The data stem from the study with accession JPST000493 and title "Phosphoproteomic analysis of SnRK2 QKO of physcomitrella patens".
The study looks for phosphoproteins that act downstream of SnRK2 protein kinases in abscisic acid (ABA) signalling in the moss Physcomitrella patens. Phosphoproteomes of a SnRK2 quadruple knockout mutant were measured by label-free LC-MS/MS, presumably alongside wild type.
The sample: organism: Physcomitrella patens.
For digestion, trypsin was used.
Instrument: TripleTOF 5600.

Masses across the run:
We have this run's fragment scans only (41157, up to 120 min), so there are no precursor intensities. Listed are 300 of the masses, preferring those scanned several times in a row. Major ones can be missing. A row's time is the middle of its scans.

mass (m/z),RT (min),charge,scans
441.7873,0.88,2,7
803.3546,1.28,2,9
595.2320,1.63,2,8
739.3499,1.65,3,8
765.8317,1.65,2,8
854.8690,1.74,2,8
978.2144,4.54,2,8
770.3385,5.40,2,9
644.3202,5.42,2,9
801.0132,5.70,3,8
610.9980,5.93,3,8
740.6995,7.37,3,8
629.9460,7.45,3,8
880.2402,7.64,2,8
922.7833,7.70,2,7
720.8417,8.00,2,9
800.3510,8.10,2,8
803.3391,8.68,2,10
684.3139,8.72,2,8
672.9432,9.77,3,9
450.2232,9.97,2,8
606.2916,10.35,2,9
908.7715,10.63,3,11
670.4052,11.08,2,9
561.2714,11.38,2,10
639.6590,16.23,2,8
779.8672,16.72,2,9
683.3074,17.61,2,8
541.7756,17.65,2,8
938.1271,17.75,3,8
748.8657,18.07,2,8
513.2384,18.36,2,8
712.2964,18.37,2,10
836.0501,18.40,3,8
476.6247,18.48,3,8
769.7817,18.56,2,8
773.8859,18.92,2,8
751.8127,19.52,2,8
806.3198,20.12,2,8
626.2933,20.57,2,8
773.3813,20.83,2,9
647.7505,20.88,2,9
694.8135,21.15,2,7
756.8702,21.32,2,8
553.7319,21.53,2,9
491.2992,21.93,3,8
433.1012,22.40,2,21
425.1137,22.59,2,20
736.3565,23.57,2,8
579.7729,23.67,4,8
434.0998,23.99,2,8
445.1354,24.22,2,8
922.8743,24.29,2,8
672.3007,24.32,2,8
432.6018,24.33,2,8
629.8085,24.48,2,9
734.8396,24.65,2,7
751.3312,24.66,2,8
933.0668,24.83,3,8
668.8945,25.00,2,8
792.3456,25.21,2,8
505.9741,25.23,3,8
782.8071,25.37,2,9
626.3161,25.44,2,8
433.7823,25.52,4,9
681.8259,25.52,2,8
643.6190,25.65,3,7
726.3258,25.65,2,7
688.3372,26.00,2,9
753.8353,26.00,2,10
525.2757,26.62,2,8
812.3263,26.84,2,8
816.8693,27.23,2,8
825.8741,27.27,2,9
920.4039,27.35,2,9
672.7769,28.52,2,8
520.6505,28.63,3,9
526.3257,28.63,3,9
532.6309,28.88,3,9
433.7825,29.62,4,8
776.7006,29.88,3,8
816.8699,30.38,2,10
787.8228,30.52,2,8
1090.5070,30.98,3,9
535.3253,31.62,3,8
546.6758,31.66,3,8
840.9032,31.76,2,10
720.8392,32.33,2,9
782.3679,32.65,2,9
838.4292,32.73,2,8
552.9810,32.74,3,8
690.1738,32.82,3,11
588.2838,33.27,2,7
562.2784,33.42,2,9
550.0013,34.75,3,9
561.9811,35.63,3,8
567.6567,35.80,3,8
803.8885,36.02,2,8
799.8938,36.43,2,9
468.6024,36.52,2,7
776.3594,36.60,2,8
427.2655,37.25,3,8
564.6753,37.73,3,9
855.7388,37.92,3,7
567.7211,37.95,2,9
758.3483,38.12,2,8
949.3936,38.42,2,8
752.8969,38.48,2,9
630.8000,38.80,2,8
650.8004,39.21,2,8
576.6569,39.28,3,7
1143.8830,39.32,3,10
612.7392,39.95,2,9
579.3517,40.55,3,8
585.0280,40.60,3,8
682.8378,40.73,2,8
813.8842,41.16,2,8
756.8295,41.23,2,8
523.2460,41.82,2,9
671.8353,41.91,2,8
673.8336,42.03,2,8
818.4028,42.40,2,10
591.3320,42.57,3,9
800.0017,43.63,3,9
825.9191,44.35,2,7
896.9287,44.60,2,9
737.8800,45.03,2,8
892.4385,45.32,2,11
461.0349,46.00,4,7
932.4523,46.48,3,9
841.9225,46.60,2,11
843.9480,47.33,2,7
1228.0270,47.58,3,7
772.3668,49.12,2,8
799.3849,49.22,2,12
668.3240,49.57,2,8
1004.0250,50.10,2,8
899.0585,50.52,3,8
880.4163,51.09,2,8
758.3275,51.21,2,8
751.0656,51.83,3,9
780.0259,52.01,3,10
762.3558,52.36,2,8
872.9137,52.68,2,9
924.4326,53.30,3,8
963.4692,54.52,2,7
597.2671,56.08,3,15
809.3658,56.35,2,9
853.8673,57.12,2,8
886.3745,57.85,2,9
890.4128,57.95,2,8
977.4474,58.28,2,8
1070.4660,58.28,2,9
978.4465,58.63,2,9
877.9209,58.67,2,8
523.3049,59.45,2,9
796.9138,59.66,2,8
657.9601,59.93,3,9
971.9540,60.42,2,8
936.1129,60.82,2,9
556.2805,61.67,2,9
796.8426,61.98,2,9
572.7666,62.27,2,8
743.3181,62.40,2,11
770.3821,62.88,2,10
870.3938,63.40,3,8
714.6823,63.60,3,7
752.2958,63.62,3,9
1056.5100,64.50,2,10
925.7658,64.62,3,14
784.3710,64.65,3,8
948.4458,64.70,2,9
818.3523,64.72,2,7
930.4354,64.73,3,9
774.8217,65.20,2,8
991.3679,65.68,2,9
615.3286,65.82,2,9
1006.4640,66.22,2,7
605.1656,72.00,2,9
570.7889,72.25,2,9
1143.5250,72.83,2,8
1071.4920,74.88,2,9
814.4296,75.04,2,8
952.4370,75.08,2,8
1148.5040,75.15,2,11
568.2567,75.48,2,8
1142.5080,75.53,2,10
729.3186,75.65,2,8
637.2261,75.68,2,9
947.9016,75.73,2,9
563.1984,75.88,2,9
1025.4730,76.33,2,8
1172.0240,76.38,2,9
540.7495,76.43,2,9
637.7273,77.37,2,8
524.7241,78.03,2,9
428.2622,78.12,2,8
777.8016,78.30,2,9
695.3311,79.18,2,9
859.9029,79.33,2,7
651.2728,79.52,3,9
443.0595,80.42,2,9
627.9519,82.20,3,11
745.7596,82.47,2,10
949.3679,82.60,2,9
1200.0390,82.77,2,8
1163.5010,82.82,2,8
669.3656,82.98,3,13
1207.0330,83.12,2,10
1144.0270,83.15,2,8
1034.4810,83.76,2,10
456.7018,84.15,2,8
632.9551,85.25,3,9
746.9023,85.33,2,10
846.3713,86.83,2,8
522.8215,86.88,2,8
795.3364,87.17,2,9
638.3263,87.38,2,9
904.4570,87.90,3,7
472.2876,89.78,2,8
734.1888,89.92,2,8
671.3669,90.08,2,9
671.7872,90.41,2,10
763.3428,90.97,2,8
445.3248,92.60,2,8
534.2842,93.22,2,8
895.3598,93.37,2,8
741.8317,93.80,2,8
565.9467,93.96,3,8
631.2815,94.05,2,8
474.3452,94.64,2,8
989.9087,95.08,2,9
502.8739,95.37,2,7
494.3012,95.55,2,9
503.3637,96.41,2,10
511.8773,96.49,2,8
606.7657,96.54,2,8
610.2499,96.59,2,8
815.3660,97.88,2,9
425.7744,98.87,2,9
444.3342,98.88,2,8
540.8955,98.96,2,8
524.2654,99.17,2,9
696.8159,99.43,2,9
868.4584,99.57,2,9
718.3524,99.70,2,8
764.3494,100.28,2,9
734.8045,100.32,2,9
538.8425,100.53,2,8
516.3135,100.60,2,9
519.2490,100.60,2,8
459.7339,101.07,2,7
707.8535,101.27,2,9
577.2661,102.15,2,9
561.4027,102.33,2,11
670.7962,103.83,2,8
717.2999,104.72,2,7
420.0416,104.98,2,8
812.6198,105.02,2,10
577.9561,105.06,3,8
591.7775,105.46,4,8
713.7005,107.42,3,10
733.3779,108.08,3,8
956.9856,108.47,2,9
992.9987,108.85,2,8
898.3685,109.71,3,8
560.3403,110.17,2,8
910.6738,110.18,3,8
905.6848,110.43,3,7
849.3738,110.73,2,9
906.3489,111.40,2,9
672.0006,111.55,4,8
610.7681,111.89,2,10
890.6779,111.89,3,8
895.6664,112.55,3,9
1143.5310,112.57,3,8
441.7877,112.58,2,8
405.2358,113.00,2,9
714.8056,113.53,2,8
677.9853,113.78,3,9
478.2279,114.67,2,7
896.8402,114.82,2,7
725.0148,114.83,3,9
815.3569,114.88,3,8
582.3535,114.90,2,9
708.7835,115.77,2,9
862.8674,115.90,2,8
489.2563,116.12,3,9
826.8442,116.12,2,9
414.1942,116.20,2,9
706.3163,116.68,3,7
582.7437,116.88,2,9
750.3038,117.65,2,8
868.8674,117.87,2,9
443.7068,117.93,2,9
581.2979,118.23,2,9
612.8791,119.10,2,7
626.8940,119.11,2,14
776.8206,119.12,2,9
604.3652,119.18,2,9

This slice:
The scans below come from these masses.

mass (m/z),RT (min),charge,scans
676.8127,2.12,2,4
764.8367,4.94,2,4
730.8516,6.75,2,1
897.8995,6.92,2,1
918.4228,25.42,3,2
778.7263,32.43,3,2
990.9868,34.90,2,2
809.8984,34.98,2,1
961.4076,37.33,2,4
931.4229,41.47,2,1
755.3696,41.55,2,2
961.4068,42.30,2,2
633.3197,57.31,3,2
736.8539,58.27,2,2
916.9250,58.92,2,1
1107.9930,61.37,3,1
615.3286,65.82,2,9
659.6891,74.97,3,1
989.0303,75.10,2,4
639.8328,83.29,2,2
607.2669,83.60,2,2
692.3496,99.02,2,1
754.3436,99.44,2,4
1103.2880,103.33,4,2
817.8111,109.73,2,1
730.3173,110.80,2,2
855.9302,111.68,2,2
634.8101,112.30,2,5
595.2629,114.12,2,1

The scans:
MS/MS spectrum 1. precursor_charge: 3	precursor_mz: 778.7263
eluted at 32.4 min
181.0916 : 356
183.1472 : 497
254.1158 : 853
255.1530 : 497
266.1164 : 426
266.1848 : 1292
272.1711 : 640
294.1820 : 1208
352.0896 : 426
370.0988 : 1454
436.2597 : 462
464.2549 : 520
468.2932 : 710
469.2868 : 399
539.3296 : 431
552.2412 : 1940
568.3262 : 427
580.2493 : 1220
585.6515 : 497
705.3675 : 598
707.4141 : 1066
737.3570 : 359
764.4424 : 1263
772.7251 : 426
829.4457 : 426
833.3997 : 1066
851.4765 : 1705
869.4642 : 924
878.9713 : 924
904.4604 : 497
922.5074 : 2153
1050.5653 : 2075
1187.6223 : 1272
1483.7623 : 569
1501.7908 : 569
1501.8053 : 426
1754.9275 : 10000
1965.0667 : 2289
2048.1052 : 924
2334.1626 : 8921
Proposed sequence: S(ph)TTPIPGVSNLHQASGPAAPVPR (toss-up); STT(ph)PIPGVSNLHQASGPAAPVPR (long shot); ST(ph)TPIPGVSNLHQASGPAAPVPR (long shot)
The site of the modification is ambiguous.
Peak annotations, taking the likeliest candidate:
* 272.1711 = y2
* 294.1820 = int(PVP)
* 352.0896 = b3-H2O
* 370.0988 = b3
* 468.2932 = y4
* 539.3296 = y5
* 707.4141 = y7
* 764.4424 = y8
* 772.7251 = p-H2O^3
* 829.4457 = y17^2
* 851.4765 = y9
* 869.4642 = y18-NH3^2
* 922.5074 = y10
* 1050.5653 = y11
* 1187.6223 = y12
* 1483.7623 = y15-H2O
* 1501.7908 = y15
* 1754.9275 = y18
* 1965.0667 = y20
* 2048.1052 = y21-H2O
* 2334.1626 = p

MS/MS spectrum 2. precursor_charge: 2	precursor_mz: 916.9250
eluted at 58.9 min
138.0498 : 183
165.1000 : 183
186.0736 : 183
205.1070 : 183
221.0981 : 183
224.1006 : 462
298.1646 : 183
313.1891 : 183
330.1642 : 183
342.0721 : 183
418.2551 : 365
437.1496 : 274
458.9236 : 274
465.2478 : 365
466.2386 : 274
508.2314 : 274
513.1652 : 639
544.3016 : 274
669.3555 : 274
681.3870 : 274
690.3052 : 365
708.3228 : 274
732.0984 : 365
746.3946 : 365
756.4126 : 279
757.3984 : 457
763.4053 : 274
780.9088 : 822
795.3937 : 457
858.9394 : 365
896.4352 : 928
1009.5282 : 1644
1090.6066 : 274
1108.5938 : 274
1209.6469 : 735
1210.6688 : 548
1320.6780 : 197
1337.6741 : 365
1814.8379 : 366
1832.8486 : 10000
Proposed sequence: SSS(ph)PGQTVLTNHPSLLD (very likely)
Peak annotations:
* 342.0721 = b3
* 466.2386 = int(LTNH)
* 544.3016 = y5
* 669.3555 = y12^2
* 746.3946 = y14^2
* 780.9088 = y15-H3PO4^2
* 795.3937 = y7
* 896.4352 = y8
* 1009.5282 = y9
* 1090.6066 = y10-H2O
* 1108.5938 = y10
* 1209.6469 = y11
* 1320.6780 = y12-NH3
* 1832.8486 = p

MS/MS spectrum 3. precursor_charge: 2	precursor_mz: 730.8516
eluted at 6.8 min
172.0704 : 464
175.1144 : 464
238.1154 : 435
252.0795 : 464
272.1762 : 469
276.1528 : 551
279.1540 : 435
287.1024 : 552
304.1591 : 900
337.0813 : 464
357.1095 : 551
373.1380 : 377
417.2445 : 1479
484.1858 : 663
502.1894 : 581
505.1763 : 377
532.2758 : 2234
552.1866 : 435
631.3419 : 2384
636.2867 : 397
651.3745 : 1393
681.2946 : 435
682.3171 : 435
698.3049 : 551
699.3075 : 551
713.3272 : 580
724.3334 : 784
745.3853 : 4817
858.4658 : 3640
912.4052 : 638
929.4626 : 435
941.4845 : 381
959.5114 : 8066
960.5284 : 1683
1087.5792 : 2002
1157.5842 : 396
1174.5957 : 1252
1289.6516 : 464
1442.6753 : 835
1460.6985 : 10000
Proposed sequence: GNDSQTLNVDLER (near certain)
Peak annotations:
* 172.0704 = b2
* 287.1024 = b3
* 304.1591 = y2
* 357.1095 = b4-NH3
* 417.2445 = y3
* 484.1858 = b5-H2O
* 502.1894 = b5
* 532.2758 = y4
* 631.3419 = y5
* 698.3049 = b7-H2O
* 699.3075 = b7-NH3
* 745.3853 = y6
* 858.4658 = y7
* 912.4052 = b9-NH3
* 959.5114 = y8
* 1087.5792 = y9
* 1157.5842 = y10-NH3
* 1174.5957 = y10
* 1289.6516 = y11
* 1460.6985 = p

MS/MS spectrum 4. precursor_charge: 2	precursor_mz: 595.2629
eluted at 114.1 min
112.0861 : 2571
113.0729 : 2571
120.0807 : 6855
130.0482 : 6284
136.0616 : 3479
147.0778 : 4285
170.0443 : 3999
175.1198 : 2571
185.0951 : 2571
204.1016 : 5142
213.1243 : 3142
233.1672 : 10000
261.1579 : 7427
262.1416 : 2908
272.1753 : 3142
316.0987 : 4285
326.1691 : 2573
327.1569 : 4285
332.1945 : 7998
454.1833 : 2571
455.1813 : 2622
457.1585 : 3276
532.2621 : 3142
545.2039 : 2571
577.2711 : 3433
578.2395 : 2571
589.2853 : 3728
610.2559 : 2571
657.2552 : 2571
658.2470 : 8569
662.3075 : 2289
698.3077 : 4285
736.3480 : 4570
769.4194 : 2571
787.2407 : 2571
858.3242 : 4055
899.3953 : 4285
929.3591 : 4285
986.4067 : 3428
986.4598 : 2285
Proposed sequence: FIAAEGM(ox)YSGQ (near certain)
Peak annotations:
* 120.0807 = imm. F
* 130.0482 = y1-NH3
* 147.0778 = y1
* 204.1016 = y2
* 233.1672 = a2
* 261.1579 = b2
* 332.1945 = b3
* 658.2470 = y6
* 858.3242 = y8
* 899.3953 = b8
* 929.3591 = y9

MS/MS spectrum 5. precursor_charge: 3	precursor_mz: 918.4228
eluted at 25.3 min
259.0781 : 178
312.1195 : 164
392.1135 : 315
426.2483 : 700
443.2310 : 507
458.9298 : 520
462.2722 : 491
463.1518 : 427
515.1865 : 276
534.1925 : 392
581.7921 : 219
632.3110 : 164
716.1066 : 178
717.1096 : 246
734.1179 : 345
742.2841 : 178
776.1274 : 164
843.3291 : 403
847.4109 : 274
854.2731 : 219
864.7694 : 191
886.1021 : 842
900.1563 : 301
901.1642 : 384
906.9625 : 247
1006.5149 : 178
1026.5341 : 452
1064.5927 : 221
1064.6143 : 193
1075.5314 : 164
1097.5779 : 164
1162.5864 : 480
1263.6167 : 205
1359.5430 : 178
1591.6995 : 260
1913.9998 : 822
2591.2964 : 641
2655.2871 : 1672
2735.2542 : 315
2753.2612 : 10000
Proposed sequence: (ac)-SM(ox)DAAAHTASSTSTLTPSVS(ph)LRPGGGR (toss-up); (ac)-SM(ox)DAAAHTASSTSTLTPS(ph)VSLRPGGGR (toss-up)
The site of the modification is ambiguous.
Peak annotations, taking the likeliest candidate:
* 259.0781 = b2-H2O
* 392.1135 = b3
* 443.2310 = y5
* 463.1518 = b4
* 534.1925 = b5
* 581.7921 = y11^2
* 632.3110 = y12^2
* 742.2841 = b7
* 843.3291 = b8
* 1064.5927 = y11-H3PO4
* 1162.5864 = y11
* 1263.6167 = y12
* 1359.5430 = b14-H2O
* 1591.6995 = b16
* 1913.9998 = y20-H3PO4
* 2753.2612 = p

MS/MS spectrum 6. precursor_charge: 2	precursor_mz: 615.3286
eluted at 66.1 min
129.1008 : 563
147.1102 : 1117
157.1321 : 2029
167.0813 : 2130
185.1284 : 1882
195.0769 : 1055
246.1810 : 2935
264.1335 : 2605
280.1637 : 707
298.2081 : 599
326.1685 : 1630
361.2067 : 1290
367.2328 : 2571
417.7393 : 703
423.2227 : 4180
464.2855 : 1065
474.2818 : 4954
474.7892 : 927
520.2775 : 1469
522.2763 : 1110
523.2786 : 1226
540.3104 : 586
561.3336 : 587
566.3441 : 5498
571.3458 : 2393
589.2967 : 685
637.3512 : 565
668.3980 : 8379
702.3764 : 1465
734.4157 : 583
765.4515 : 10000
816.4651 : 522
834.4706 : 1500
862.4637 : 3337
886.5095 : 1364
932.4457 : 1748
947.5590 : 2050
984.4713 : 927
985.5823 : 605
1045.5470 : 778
Proposed sequence: ALLS(ph)PPPIDVK (near certain)
Peak annotations:
* 129.1008 = y1-H2O
* 147.1102 = y1
* 157.1321 = a2
* 185.1284 = b2
* 246.1810 = y2
* 298.2081 = b3
* 326.1685 = int(PID)
* 361.2067 = y3
* 367.2328 = b4-H3PO4
* 417.7393 = y8-H3PO4^2
* 423.2227 = int(PPID)
* 464.2855 = b5-H3PO4
* 474.2818 = y9-H3PO4^2
* 520.2775 = int(PPPID)
* 523.2786 = y9^2
* 561.3336 = b6-H3PO4
* 566.3441 = p-H3PO4^2
* 571.3458 = y5
* 668.3980 = y6
* 765.4515 = y7
* 834.4706 = y8-H3PO4
* 886.5095 = b9-H3PO4
* 932.4457 = y8
* 947.5590 = y9-H3PO4
* 984.4713 = b9
* 985.5823 = b10-H3PO4
* 1045.5470 = y9

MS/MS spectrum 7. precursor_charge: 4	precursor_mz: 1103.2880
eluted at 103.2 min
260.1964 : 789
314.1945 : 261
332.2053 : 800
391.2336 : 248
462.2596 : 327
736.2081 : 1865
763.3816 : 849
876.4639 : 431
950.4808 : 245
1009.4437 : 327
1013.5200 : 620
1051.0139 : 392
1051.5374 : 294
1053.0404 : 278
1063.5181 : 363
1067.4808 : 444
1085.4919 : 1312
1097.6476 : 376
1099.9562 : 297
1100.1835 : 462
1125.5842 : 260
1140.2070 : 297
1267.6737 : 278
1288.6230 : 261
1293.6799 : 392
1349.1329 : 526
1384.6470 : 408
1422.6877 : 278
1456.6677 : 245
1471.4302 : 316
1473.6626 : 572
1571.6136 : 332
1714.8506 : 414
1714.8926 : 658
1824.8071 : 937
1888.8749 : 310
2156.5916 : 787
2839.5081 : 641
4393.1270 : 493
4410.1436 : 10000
Proposed sequence: NASTGETM(ox)ETPLRS(ph)PRPVPSTPPPVPISEFQHLATESDLK (long shot); NASTGETM(ox)ET(ph)PLRSPRPVPSTPPPVPISEFQHLATESDLK (long shot); NAS(ph)TGETM(ox)ETPLRSPRPVPSTPPPVPISEFQHLATESDLK (long shot)
The site of the modification is ambiguous.
Peak annotations, taking the likeliest candidate:
* 260.1964 = y2
* 391.2336 = int(PPPV)
* 462.2596 = y4
* 763.3816 = y7
* 876.4639 = y8
* 1013.5200 = y9
* 1053.0404 = y19^2
* 1293.6799 = y24^2
* 1473.6626 = b14-H3PO4
* 1571.6136 = b14
* 1714.8506 = y15
* 1824.8071 = b16
* 2839.5081 = y26
* 4410.1436 = p

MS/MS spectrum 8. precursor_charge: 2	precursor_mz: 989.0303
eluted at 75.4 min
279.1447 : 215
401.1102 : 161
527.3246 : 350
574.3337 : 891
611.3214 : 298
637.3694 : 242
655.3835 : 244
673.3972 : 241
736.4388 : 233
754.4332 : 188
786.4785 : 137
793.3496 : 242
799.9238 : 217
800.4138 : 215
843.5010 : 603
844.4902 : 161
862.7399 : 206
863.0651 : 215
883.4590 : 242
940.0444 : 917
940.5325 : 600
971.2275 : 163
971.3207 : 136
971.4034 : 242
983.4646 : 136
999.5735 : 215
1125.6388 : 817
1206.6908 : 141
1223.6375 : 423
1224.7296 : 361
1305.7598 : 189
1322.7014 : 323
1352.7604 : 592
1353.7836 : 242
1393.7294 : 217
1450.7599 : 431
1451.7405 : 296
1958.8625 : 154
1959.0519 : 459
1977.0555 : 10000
Proposed sequence: LVGTGVGAVGS(ph)GVGLVGSGVVR (very likely)
Peak annotations:
* 527.3246 = b6
* 574.3337 = y6
* 637.3694 = b8-H2O
* 655.3835 = b8
* 673.3972 = y7
* 736.4388 = b9-H2O
* 754.4332 = b9
* 786.4785 = y8
* 843.5010 = y9
* 940.0444 = p-H3PO4^2
* 1125.6388 = y13-H3PO4
* 1206.6908 = b15-H3PO4
* 1223.6375 = y13
* 1224.7296 = y14-H3PO4
* 1305.7598 = b16-H3PO4
* 1322.7014 = y14
* 1352.7604 = y16-H3PO4
* 1393.7294 = y15
* 1450.7599 = y16
* 1977.0555 = p

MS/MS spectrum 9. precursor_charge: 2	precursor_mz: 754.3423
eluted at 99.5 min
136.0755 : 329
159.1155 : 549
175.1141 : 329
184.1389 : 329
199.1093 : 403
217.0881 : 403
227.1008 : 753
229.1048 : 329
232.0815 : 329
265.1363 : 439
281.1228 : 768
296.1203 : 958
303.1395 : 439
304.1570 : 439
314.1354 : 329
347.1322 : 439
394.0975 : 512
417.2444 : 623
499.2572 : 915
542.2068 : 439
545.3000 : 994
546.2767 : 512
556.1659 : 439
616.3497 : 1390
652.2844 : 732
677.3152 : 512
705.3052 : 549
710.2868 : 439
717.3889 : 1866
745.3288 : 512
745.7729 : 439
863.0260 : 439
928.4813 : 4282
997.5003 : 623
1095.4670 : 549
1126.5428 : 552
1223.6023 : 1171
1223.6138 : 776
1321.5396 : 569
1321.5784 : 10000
Proposed sequence: SVPES(ph)PNTAQIER (near certain)
Peak annotations:
* 159.1155 = a2
* 227.1008 = int(PE)
* 304.1570 = y2
* 394.0975 = int(PES(ph))
* 417.2444 = y3
* 499.2572 = y9-H3PO4^2
* 545.3000 = y4
* 616.3497 = y5
* 652.2844 = y11-H2O^2
* 717.3889 = y6
* 745.3288 = p-H2O^2
* 928.4813 = y8
* 997.5003 = y9-H3PO4
* 1095.4670 = y9
* 1126.5428 = y10-H3PO4
* 1223.6023 = y11-H3PO4
* 1321.5784 = y11

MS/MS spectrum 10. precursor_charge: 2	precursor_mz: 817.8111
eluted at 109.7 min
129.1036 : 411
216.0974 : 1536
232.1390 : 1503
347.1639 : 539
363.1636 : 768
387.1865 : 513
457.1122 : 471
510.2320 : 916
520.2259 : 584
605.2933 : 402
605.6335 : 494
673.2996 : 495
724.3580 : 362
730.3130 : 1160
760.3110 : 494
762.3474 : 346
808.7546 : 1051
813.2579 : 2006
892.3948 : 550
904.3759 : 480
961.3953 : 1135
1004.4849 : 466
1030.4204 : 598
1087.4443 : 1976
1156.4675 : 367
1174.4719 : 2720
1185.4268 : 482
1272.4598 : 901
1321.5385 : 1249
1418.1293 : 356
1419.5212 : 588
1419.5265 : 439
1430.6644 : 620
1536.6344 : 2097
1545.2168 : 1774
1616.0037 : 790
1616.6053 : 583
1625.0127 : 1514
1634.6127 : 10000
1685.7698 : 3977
Proposed sequence: TNFSGS(ph)GSSGYYDGR (near certain)
Peak annotations:
* 216.0974 = b2
* 232.1390 = y2
* 347.1639 = y3
* 363.1636 = b3
* 510.2320 = y4
* 673.2996 = y5
* 730.3130 = y6
* 904.3759 = y8
* 961.3953 = y9
* 1030.4204 = y10-H3PO4
* 1087.4443 = y11-H3PO4
* 1174.4719 = y12-H3PO4
* 1185.4268 = y11
* 1272.4598 = y12
* 1321.5385 = y13-H3PO4
* 1419.5212 = y13
* 1634.6127 = p

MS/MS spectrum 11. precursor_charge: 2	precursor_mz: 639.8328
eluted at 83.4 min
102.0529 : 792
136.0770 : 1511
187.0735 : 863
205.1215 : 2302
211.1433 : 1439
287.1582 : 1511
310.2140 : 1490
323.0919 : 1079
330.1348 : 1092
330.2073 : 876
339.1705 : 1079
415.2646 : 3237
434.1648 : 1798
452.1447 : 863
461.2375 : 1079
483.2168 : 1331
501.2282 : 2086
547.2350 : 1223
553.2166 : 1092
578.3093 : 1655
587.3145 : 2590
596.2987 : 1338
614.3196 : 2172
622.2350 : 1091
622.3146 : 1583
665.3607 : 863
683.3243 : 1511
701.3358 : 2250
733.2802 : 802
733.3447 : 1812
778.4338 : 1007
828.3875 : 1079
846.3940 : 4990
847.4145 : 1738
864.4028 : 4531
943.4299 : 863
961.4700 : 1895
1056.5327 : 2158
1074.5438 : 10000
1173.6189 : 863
Proposed sequence: SGGLGELSYPIVS (near certain)
Peak annotations:
* 136.0770 = imm. Y
* 205.1215 = y2
* 211.1433 = int(PI)
* 310.2140 = int(PIV)
* 461.2375 = int(LSYP)
* 483.2168 = b6-H2O
* 501.2282 = b6
* 578.3093 = y5
* 596.2987 = b7-H2O
* 614.3196 = b7
* 665.3607 = y6
* 683.3243 = b8-H2O
* 701.3358 = b8
* 778.4338 = y7
* 846.3940 = b9-H2O
* 864.4028 = b9
* 961.4700 = b10
* 1056.5327 = b11-H2O
* 1074.5438 = b11
* 1173.6189 = b12

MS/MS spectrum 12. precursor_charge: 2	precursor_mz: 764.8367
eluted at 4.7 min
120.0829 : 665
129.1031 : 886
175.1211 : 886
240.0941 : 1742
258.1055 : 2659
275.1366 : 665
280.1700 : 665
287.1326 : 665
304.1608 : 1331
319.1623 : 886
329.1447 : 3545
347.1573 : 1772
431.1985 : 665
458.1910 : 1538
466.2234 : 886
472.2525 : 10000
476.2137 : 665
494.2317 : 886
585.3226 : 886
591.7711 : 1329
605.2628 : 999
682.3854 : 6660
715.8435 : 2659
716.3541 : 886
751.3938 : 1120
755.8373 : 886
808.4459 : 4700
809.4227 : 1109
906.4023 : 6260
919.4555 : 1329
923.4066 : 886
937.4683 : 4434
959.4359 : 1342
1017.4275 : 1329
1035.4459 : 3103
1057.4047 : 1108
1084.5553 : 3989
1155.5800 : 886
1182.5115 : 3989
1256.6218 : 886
Proposed sequence: SSTAFEGS(ph)PLPAER (near certain)
Peak annotations:
* 120.0829 = imm. F
* 175.1211 = y1
* 258.1055 = b3-H2O
* 287.1326 = y2-NH3
* 304.1608 = y2
* 319.1623 = a4
* 329.1447 = b4-H2O
* 347.1573 = b4
* 472.2525 = y4
* 476.2137 = b5-H2O
* 494.2317 = b5
* 591.7711 = y10^2
* 605.2628 = b6-H2O
* 682.3854 = y6
* 715.8435 = p-H3PO4^2
* 755.8373 = p-H2O^2
* 808.4459 = y8-H3PO4
* 906.4023 = y8
* 937.4683 = y9-H3PO4
* 959.4359 = b10-H3PO4
* 1017.4275 = y9-H2O
* 1035.4459 = y9
* 1057.4047 = b10
* 1084.5553 = y10-H3PO4
* 1155.5800 = y11-H3PO4
* 1182.5115 = y10
* 1256.6218 = y12-H3PO4

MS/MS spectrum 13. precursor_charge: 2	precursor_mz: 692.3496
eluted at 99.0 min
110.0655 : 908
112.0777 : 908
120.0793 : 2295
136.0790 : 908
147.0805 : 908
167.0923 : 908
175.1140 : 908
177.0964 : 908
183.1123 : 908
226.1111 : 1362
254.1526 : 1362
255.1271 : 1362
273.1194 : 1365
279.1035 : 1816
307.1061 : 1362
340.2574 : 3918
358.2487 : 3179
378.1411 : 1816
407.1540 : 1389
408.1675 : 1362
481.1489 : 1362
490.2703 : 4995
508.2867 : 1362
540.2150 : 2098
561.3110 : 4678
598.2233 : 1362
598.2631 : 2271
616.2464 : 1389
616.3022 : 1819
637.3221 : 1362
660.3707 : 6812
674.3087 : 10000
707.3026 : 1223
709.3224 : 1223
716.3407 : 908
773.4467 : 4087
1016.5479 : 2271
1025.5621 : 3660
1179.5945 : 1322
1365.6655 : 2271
Proposed sequence: GFYDQLVATVDR (very likely)
Peak annotations:
* 120.0793 = imm. F
* 273.1194 = y2-NH3
* 490.2703 = y4
* 660.3707 = y6
* 707.3026 = b6-NH3
* 773.4467 = y7
* 1016.5479 = y9
* 1179.5945 = y10

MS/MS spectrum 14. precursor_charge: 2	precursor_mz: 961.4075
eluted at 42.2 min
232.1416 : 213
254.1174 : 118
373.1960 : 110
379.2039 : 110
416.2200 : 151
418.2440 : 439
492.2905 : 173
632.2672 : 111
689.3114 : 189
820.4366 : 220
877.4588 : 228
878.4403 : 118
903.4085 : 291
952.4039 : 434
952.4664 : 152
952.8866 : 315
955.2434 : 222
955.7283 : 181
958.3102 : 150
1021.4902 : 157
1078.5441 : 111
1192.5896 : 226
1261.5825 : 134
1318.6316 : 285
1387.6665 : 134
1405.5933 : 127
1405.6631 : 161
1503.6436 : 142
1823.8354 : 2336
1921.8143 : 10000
Proposed sequence: PSSFSGS(ph)GGGGSGPSGSLFGR (very likely); PSSFS(ph)GSGGGGSGPSGSLFGR (long shot)
The site of the modification is ambiguous.
Peak annotations, taking the likeliest candidate:
* 232.1416 = y2
* 254.1174 = b3-H2O
* 379.2039 = y3
* 492.2905 = y4
* 632.2672 = b7-H3PO4
* 820.4366 = y8
* 877.4588 = y9
* 952.4039 = p-H2O^2
* 952.8866 = p-NH3^2
* 1021.4902 = y11
* 1078.5441 = y12
* 1192.5896 = y14
* 1261.5825 = y15-H3PO4
* 1318.6316 = y16-H3PO4
* 1405.6631 = y17-H3PO4
* 1503.6436 = y17
* 1921.8143 = p

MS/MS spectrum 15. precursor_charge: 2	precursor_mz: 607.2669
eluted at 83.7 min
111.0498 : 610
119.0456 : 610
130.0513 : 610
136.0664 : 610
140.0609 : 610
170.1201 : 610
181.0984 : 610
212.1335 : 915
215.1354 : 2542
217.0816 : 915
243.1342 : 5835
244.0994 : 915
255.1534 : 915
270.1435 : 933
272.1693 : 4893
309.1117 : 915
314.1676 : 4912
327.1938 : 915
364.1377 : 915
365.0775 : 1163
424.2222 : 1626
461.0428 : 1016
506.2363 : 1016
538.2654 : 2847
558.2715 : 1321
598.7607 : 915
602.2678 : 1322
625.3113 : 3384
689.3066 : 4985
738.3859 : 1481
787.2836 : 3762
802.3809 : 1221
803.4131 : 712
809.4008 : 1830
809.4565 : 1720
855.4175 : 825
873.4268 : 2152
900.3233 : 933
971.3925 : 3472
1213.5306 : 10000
Proposed sequence: LEALSNS(ph)M(ox)PR (likely); LEALS(ph)NSM(ox)PR (long shot)
The site of the modification is ambiguous.
Peak annotations, taking the likeliest candidate:
* 215.1354 = a2
* 243.1342 = b2
* 272.1693 = y2
* 314.1676 = b3
* 558.2715 = p-H3PO4^2
* 602.2678 = y5-H3PO4
* 689.3066 = y6-H3PO4
* 787.2836 = y6
* 802.3809 = y7-H3PO4
* 873.4268 = y8-H3PO4
* 971.3925 = y8

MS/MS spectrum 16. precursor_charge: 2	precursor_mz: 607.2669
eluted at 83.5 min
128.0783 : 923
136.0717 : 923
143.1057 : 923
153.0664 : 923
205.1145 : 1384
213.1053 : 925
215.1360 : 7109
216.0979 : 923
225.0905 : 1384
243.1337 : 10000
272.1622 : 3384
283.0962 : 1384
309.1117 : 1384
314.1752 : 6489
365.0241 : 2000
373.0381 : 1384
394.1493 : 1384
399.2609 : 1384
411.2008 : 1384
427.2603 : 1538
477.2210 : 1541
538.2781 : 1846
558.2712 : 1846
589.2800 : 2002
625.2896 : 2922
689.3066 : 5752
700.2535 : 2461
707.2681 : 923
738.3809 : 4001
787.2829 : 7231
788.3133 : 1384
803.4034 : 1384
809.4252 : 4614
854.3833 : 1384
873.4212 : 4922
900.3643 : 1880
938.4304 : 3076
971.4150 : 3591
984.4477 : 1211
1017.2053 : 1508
Proposed sequence: LEALSNS(ph)M(ox)PR (very likely)
Peak annotations:
* 215.1360 = a2
* 243.1337 = b2
* 272.1622 = int(ALS)
* 314.1752 = b3
* 394.1493 = y6^2
* 399.2609 = a4
* 427.2603 = b4
* 558.2712 = p-H3PO4^2
* 689.3066 = y6-H3PO4
* 700.2535 = y5
* 787.2829 = y6
* 873.4212 = y8-H3PO4
* 900.3643 = y7
* 971.4150 = y8

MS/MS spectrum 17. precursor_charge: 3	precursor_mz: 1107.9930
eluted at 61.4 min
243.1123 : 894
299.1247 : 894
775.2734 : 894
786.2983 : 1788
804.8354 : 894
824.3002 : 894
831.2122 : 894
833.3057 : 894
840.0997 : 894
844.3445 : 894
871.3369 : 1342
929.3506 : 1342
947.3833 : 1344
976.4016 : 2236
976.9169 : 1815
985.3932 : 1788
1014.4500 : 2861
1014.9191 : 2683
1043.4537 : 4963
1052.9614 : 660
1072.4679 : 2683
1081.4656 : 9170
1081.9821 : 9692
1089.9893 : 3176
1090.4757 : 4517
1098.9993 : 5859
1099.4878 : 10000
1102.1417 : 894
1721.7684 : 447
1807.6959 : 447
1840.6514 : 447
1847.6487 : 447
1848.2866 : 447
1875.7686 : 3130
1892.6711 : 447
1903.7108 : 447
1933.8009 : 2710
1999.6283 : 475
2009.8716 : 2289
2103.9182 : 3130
Proposed sequence: not identified

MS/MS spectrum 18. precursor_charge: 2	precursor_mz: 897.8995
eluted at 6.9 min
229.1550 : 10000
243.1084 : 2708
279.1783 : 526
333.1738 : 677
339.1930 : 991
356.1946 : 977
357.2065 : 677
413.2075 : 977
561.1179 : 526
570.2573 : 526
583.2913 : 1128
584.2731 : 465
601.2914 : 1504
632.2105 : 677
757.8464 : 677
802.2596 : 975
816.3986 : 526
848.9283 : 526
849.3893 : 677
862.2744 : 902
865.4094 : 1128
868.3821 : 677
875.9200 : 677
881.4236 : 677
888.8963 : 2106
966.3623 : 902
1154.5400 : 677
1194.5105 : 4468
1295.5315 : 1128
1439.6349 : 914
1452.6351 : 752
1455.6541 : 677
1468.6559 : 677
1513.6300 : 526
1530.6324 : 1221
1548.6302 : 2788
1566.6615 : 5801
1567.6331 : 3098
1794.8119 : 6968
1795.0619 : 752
Proposed sequence: NQIGSTPNS(ph)PSSSTQPL (very likely)
Peak annotations:
* 229.1550 = y2
* 243.1084 = b2
* 356.1946 = b3
* 357.2065 = y3
* 413.2075 = b4
* 583.2913 = b6-H2O
* 584.2731 = b6-NH3
* 601.2914 = b6
* 816.3986 = y8
* 881.4236 = b9-H3PO4
* 888.8963 = p-H2O^2
* 966.3623 = y9-NH3
* 1194.5105 = y11
* 1295.5315 = y12
* 1468.6559 = b15-H3PO4
* 1548.6302 = b15-H2O
* 1566.6615 = b15

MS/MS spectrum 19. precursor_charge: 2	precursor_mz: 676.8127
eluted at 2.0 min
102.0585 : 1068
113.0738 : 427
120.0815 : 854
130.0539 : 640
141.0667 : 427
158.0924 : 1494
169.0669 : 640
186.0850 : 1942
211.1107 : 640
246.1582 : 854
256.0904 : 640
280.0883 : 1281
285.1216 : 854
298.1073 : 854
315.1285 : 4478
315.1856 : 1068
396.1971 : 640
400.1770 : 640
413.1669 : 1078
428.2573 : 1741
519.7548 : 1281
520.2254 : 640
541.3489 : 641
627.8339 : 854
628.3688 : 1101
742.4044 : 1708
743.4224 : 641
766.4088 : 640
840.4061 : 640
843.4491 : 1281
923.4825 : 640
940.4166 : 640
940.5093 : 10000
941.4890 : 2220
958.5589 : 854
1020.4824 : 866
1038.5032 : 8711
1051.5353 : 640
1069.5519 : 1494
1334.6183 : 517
Proposed sequence: NAEPTNSLLS(ph)AR (very likely)
Peak annotations:
* 158.0924 = a2
* 186.0850 = b2
* 246.1582 = y2
* 298.1073 = b3-NH3
* 315.1285 = b3
* 428.2573 = y4-H3PO4
* 519.7548 = y9^2
* 541.3489 = y5-H3PO4
* 627.8339 = p-H3PO4^2
* 628.3688 = y6-H3PO4
* 840.4061 = y7
* 940.5093 = y9-H3PO4
* 1020.4824 = y9-H2O
* 1038.5032 = y9
* 1069.5519 = y10-H3PO4

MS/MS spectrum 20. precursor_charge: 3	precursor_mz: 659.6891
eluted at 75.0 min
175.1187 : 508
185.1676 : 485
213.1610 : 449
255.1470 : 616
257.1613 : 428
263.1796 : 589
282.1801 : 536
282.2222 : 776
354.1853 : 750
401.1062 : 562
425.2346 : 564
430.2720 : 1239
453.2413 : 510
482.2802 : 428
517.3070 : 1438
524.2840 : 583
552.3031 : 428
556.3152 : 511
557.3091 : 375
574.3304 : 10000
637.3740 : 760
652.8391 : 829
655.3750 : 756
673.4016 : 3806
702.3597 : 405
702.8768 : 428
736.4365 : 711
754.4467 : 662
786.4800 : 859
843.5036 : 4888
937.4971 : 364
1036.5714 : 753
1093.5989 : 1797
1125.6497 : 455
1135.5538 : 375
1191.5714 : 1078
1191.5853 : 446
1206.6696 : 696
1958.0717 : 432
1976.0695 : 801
Same neutral mass as scan 8, at another charge and at about the same time. Recurring here: that scan's b8, b9, y6, y7, y8 and y9.
Proposed sequence: LVGTGVGAVGS(ph)GVGLVGSGVVR (near certain)
Peak annotations:
* 175.1187 = y1
* 185.1676 = a2
* 213.1610 = b2
* 257.1613 = y2-NH3
* 430.2720 = y4
* 517.3070 = y5
* 556.3152 = y6-H2O
* 557.3091 = y6-NH3
* 574.3304 = y6
* 637.3740 = b8-H2O
* 652.8391 = y14-H2O^2
* 655.3750 = b8
* 673.4016 = y7
* 736.4365 = b9-H2O
* 754.4467 = b9
* 786.4800 = y8
* 843.5036 = y9
* 937.4971 = b12-H3PO4
* 1036.5714 = b13-H3PO4
* 1093.5989 = b14-H3PO4
* 1125.6497 = y13-H3PO4
* 1191.5714 = b14
* 1206.6696 = b15-H3PO4

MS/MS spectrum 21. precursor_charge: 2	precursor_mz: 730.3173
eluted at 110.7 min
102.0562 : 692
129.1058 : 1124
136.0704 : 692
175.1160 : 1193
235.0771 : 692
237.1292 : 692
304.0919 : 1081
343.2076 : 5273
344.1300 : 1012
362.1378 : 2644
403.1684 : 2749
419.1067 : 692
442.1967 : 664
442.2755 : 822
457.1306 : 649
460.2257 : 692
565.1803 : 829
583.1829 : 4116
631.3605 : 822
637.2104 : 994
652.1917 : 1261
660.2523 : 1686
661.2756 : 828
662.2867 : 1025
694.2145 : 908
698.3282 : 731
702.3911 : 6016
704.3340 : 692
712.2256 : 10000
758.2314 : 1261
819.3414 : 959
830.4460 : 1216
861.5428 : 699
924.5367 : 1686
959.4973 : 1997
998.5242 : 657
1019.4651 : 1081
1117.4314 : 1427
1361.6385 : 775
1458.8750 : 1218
Proposed sequence: SM(ox)S(ph)VEQPYVPAR (very likely); S(ph)M(ox)SVEQPYVPAR (long shot)
The site of the modification is ambiguous.
Peak annotations, taking the likeliest candidate:
* 102.0562 = imm. E
* 175.1160 = y1
* 235.0771 = b2
* 304.0919 = b3-H3PO4
* 343.2076 = y3
* 403.1684 = b4-H3PO4
* 442.2755 = y4
* 702.3911 = y6
* 758.2314 = b6
* 830.4460 = y7
* 959.4973 = y8
* 1019.4651 = b9-H3PO4
* 1117.4314 = b9

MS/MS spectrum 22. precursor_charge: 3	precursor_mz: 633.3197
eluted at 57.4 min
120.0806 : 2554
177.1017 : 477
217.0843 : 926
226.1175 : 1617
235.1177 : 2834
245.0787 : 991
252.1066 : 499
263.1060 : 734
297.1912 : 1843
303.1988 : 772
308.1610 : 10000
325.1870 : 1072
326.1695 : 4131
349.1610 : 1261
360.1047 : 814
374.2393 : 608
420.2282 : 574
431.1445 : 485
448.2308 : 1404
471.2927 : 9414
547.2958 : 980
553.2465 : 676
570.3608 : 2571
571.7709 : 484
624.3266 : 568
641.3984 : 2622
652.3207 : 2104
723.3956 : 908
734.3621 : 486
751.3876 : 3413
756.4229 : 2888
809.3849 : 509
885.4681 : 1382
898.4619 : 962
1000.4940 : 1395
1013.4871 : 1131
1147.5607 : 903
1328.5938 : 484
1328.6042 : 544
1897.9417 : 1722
Proposed sequence: GFPHNVVFDEDAVPAGVK (near certain)
Peak annotations:
* 120.0806 = imm. F
* 177.1017 = a2
* 226.1175 = int(PAG)
* 235.1177 = int(PH)
* 245.0787 = int(DE)
* 252.1066 = int(HN)
* 303.1988 = y3
* 325.1870 = int(VPAG)
* 349.1610 = int(PHN)
* 360.1047 = int(DED)
* 374.2393 = y4
* 448.2308 = int(PHNV)
* 471.2927 = y5
* 547.2958 = int(PHNVV)
* 553.2465 = b5
* 570.3608 = y6
* 571.7709 = b10^2
* 624.3266 = a6
* 641.3984 = y7
* 652.3207 = b6
* 723.3956 = a7
* 734.3621 = b7-NH3
* 751.3876 = b7
* 756.4229 = y8
* 885.4681 = y9
* 898.4619 = b8
* 1000.4940 = y10
* 1013.4871 = b9
* 1147.5607 = y11
* 1328.5938 = b12
* 1897.9417 = p

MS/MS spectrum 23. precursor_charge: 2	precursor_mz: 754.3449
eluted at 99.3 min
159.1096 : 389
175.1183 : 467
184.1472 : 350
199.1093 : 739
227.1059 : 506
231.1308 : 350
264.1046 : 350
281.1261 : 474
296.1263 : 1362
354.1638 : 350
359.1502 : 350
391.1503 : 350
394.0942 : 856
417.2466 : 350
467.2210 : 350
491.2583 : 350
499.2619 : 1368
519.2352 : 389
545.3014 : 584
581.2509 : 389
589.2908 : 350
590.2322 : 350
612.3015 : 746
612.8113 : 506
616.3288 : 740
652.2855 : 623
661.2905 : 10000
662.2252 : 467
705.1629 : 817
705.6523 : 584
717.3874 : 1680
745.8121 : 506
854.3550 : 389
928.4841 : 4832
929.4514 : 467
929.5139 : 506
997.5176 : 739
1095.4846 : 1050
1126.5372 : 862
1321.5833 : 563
Same precursor as scan 9 and at about the same time. The peaks in common include scan 9's y3, y4, y6, y8, y9 and y11.
Proposed sequence: SVPES(ph)PNTAQIER (near certain)
Peak annotations:
* 175.1183 = y1
* 417.2466 = y3
* 499.2619 = y9-H3PO4^2
* 545.3014 = y4
* 612.3015 = y11-H3PO4^2
* 652.2855 = y11-H2O^2
* 661.2905 = y11^2
* 717.3874 = y6
* 928.4841 = y8
* 997.5176 = y9-H3PO4
* 1095.4846 = y9
* 1126.5372 = y10-H3PO4
* 1321.5833 = y11

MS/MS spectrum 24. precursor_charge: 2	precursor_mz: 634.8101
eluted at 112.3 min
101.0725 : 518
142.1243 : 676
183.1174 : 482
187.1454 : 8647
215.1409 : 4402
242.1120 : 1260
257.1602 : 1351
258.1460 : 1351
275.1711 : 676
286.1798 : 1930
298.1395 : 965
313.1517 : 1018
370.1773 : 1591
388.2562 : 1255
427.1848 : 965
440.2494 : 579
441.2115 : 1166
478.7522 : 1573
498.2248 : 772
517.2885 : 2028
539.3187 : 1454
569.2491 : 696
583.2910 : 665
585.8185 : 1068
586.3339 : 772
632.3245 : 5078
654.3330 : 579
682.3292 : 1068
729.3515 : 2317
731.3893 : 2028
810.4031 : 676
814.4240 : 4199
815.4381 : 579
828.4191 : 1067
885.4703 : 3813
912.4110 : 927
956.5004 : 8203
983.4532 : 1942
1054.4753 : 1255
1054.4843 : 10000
Proposed sequence: TIAAT(ph)VDEIQK (near certain)
Peak annotations:
* 101.0725 = imm. Q
* 187.1454 = a2
* 215.1409 = b2
* 257.1602 = y2-H2O
* 258.1460 = y2-NH3
* 275.1711 = y2
* 286.1798 = b3
* 388.2562 = y3
* 440.2494 = b5-H3PO4
* 478.7522 = y9-H3PO4^2
* 517.2885 = y4
* 539.3187 = b6-H3PO4
* 585.8185 = p-H3PO4^2
* 632.3245 = y5
* 654.3330 = b7-H3PO4
* 731.3893 = y6
* 814.4240 = y7-H3PO4
* 885.4703 = y8-H3PO4
* 912.4110 = y7
* 956.5004 = y9-H3PO4
* 983.4532 = y8
* 1054.4843 = y9

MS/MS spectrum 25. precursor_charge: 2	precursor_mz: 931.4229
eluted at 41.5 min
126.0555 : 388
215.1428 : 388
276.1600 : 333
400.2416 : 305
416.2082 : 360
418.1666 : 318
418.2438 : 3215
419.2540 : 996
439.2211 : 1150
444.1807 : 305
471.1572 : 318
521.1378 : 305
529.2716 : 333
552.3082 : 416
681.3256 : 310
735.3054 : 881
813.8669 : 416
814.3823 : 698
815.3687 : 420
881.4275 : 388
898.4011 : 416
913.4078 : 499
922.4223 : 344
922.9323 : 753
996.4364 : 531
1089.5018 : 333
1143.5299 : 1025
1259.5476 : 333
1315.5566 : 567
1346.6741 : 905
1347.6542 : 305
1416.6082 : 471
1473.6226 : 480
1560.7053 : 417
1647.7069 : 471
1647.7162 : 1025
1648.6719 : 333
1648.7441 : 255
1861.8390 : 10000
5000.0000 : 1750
Proposed sequence: TLSSGTGDFDEAELYEK (near certain)
Peak annotations:
* 215.1428 = b2
* 276.1600 = y2
* 439.2211 = y3
* 529.2716 = b6-H2O
* 552.3082 = y4
* 881.4275 = y7
* 922.4223 = p-H2O^2
* 922.9323 = p-H2O^2 M+1
* 996.4364 = y8
* 1143.5299 = y9
* 1315.5566 = y11
* 1416.6082 = y12
* 1473.6226 = y13
* 1647.7069 = y15
* 1861.8390 = p

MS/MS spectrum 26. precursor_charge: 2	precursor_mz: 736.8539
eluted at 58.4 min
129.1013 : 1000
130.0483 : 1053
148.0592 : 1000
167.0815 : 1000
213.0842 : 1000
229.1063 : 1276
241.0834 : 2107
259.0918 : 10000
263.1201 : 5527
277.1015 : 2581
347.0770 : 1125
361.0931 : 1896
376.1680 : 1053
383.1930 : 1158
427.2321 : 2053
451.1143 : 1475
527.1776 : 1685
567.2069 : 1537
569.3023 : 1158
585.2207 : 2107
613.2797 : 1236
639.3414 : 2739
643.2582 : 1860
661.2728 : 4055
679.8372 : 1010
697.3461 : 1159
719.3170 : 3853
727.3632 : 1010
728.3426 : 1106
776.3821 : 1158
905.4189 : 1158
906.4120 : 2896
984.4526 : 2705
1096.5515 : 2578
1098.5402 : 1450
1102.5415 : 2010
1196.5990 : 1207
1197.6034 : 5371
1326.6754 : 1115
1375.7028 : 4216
Proposed sequence: EELPVEGTELVEE (near certain)
Peak annotations:
* 130.0483 = y1-H2O
* 148.0592 = y1
* 241.0834 = b2-H2O
* 259.0918 = b2
* 277.1015 = y2
* 376.1680 = y3
* 383.1930 = int(PVEG)
* 613.2797 = int(PVEGTE)
* 697.3461 = b6
* 728.3426 = p-NH3^2
* 776.3821 = y7
* 905.4189 = y8
* 984.4526 = b9
* 1196.5990 = b11

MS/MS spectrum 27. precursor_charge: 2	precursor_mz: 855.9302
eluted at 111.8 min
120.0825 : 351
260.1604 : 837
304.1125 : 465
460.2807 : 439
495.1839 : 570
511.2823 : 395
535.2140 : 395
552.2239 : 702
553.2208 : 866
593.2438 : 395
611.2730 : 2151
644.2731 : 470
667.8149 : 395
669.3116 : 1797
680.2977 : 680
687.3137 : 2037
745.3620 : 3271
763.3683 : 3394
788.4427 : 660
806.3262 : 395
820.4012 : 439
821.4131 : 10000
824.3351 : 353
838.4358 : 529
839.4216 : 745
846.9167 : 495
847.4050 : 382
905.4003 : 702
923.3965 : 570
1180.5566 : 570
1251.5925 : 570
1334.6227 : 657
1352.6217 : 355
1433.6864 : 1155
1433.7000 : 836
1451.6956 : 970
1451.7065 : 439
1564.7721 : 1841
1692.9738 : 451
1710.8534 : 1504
Proposed sequence: STDFTGAGSVGSIATVIGA (near certain)
Peak annotations:
* 120.0825 = imm. F
* 260.1604 = y3
* 304.1125 = b3
* 460.2807 = y5
* 552.2239 = b5
* 680.2977 = b7
* 788.4427 = y9
* 806.3262 = b9-H2O
* 824.3351 = b9
* 846.9167 = p-H2O^2
* 847.4050 = p-NH3^2
* 905.4003 = b10-H2O
* 923.3965 = b10
* 1180.5566 = b13
* 1251.5925 = b14
* 1334.6227 = b15-H2O
* 1352.6217 = b15
* 1433.6864 = b16-H2O
* 1451.7065 = b16
* 1564.7721 = b17
* 1710.8534 = p

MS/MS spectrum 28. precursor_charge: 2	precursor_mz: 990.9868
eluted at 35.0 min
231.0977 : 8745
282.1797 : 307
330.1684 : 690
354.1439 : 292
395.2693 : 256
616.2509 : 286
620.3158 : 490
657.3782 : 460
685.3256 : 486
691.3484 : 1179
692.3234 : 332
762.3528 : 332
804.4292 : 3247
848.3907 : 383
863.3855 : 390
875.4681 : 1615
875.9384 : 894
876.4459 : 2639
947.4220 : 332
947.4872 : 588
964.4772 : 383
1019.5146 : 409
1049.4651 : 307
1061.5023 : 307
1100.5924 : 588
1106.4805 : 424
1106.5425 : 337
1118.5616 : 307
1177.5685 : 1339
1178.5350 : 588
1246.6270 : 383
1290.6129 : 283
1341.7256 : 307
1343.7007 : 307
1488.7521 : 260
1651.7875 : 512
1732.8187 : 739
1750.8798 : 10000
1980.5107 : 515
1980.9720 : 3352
Proposed sequence: FFDPLALAGSVQGGQYVPD (near certain)
Peak annotations:
* 231.0977 = y2
* 282.1797 = int(PLA)
* 330.1684 = y3
* 620.3158 = b5
* 691.3484 = b6
* 804.4292 = b7
* 863.3855 = y8
* 875.4681 = b8
* 1019.5146 = b10
* 1100.5924 = b11-H2O
* 1177.5685 = y12
* 1246.6270 = b12
* 1290.6129 = y13
* 1488.7521 = b15
* 1651.7875 = b16
* 1750.8798 = b17
* 1980.9720 = p

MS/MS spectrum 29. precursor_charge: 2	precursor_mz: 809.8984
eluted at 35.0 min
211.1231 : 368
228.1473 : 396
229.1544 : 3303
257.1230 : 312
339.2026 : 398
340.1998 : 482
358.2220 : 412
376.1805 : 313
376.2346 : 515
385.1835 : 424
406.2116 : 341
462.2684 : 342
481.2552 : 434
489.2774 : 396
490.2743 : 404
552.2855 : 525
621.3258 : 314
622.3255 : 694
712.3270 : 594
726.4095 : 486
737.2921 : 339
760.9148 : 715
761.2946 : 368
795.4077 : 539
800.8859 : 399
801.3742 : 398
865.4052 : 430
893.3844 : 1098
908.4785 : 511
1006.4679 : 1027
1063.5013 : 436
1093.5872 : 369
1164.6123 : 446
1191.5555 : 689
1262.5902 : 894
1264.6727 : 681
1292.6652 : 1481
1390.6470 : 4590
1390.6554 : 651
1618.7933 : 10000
Proposed sequence: ARPS(ph)SASGVLGQAQPL (toss-up); ARPSS(ph)ASGVLGQAQPL (toss-up)
The site of the modification is ambiguous.
Peak annotations, taking the likeliest candidate:
* 211.1231 = b2-NH3
* 228.1473 = b2
* 229.1544 = y2
* 257.1230 = int(GQA)
* 339.2026 = y3-H2O
* 385.1835 = int(GQAQ)
* 481.2552 = b5-H3PO4
* 552.2855 = b6-H3PO4
* 726.4095 = y7
* 737.2921 = b7
* 760.9148 = p-H3PO4^2
* 795.4077 = b9-H3PO4
* 800.8859 = p-H2O^2
* 801.3742 = p-NH3^2
* 893.3844 = b9
* 908.4785 = b10-H3PO4
* 1006.4679 = b10
* 1063.5013 = b11
* 1093.5872 = b12-H3PO4
* 1164.6123 = b13-H3PO4
* 1191.5555 = b12
* 1262.5902 = b13
* 1292.6652 = b14-H3PO4
* 1390.6470 = b14
* 1618.7933 = p

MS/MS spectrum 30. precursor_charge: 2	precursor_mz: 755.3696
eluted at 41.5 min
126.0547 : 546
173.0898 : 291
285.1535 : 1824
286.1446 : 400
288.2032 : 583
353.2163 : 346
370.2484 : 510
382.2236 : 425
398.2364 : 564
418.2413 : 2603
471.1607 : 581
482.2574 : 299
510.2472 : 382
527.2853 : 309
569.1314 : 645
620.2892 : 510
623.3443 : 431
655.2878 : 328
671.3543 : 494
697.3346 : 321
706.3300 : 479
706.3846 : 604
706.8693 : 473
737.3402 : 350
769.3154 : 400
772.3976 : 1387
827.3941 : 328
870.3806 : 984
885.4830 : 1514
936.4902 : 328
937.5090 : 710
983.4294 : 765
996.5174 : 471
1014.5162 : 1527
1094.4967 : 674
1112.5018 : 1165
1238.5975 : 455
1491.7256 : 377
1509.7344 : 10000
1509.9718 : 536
Proposed sequence: LGNIELTNS(ph)AELR (near certain)
Peak annotations:
* 285.1535 = b3
* 288.2032 = y2
* 370.2484 = a4
* 398.2364 = b4
* 510.2472 = b5-NH3
* 527.2853 = b5
* 623.3443 = b6-NH3
* 655.2878 = y5
* 671.3543 = y6-H3PO4
* 706.3846 = p-H3PO4^2
* 769.3154 = y6
* 772.3976 = y7-H3PO4
* 870.3806 = y7
* 885.4830 = y8-H3PO4
* 1014.5162 = y9-H3PO4
* 1094.4967 = y9-H2O
* 1112.5018 = y9
* 1509.7344 = p

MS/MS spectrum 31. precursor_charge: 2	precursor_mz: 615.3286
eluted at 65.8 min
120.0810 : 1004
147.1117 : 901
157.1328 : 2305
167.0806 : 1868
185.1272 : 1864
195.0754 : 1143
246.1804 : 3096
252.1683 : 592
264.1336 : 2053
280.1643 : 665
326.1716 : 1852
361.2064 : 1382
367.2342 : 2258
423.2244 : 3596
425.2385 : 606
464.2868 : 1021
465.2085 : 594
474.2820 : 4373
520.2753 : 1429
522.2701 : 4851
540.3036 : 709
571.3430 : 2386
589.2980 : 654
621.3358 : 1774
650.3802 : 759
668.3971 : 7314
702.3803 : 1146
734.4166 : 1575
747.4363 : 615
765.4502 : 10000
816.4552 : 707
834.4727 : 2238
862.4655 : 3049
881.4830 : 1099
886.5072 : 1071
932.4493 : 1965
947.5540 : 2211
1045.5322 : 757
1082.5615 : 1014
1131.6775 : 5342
The same precursor as scan 6 and at about the same time. Shared peaks include that scan's y1, y2, y3, y5, y6, y7, y8 and y9.
Proposed sequence: ALLS(ph)PPPIDVK (near certain)
Peak annotations:
* 147.1117 = y1
* 157.1328 = a2
* 185.1272 = b2
* 246.1804 = y2
* 326.1716 = int(PID)
* 361.2064 = y3
* 367.2342 = b4-H3PO4
* 423.2244 = int(PPID)
* 425.2385 = int(PIDV)
* 464.2868 = b5-H3PO4
* 465.2085 = b4
* 474.2820 = y9-H3PO4^2
* 520.2753 = int(PPPID)
* 571.3430 = y5
* 650.3802 = y6-H2O
* 668.3971 = y6
* 747.4363 = y7-H2O
* 765.4502 = y7
* 834.4727 = y8-H3PO4
* 886.5072 = b9-H3PO4
* 932.4493 = y8
* 947.5540 = y9-H3PO4
* 1045.5322 = y9

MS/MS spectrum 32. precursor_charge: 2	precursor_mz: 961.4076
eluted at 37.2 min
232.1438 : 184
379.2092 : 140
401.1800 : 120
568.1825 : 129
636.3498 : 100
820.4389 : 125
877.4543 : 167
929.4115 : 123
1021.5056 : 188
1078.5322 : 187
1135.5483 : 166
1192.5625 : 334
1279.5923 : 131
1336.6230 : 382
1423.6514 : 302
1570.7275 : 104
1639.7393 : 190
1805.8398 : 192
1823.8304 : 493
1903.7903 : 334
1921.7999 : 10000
Same precursor as scan 14, but 5 min earlier. A modification may sit on another residue here, which would move the fragments between the two sites. Recurring here: scan 14's y2, y3, y8, y9, y11 and y12.
Proposed sequence: PSS(ph)FSGSGGGGSGPSGSLFGR (likely); PS(ph)SFSGSGGGGSGPSGSLFGR (long shot)
The site of the modification is ambiguous.
Peak annotations, taking the likeliest candidate:
* 232.1438 = y2
* 379.2092 = y3
* 401.1800 = b4-H3PO4
* 568.1825 = b5-H2O
* 636.3498 = y6
* 820.4389 = y8
* 877.4543 = y9
* 1021.5056 = y11
* 1078.5322 = y12
* 1135.5483 = y13
* 1192.5625 = y14
* 1279.5923 = y15
* 1336.6230 = y16
* 1423.6514 = y17
* 1570.7275 = y18
* 1639.7393 = y19-H3PO4
* 1921.7999 = p

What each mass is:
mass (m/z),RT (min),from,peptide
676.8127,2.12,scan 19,NAEPTNSLLS(ph)AR
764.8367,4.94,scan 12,SSTAFEGS(ph)PLPAER
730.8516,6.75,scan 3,GNDSQTLNVDLER
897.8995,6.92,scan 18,NQIGSTPNS(ph)PSSSTQPL
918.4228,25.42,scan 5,(ac)-SM(ox)DAAAHTASSTSTLTPSVS(ph)LRPGGGR (site uncertain)
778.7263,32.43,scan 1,S(ph)TTPIPGVSNLHQASGPAAPVPR (site uncertain)
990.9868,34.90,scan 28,FFDPLALAGSVQGGQYVPD
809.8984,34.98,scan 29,ARPS(ph)SASGVLGQAQPL (site uncertain)
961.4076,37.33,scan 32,PSS(ph)FSGSGGGGSGPSGSLFGR (site uncertain)
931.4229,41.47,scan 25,TLSSGTGDFDEAELYEK
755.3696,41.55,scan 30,LGNIELTNS(ph)AELR
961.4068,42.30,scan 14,PSSFSGS(ph)GGGGSGPSGSLFGR (site uncertain)
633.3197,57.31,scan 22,GFPHNVVFDEDAVPAGVK
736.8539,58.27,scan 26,EELPVEGTELVEE
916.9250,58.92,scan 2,SSS(ph)PGQTVLTNHPSLLD
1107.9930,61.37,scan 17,unknown
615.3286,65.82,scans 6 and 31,ALLS(ph)PPPIDVK
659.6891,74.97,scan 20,LVGTGVGAVGS(ph)GVGLVGSGVVR
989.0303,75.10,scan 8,LVGTGVGAVGS(ph)GVGLVGSGVVR
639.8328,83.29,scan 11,SGGLGELSYPIVS
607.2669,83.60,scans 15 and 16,LEALSNS(ph)M(ox)PR
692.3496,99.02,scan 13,GFYDQLVATVDR
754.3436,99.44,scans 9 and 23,SVPES(ph)PNTAQIER
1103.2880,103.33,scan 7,NASTGETM(ox)ETPLRS(ph)PRPVPSTPPPVPISEFQHLATESDLK (only a guess)
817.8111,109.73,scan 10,TNFSGS(ph)GSSGYYDGR
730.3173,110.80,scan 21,SM(ox)S(ph)VEQPYVPAR (site uncertain)
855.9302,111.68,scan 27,STDFTGAGSVGSIATVIGA
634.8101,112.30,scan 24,TIAAT(ph)VDEIQK
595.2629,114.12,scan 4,FIAAEGM(ox)YSGQ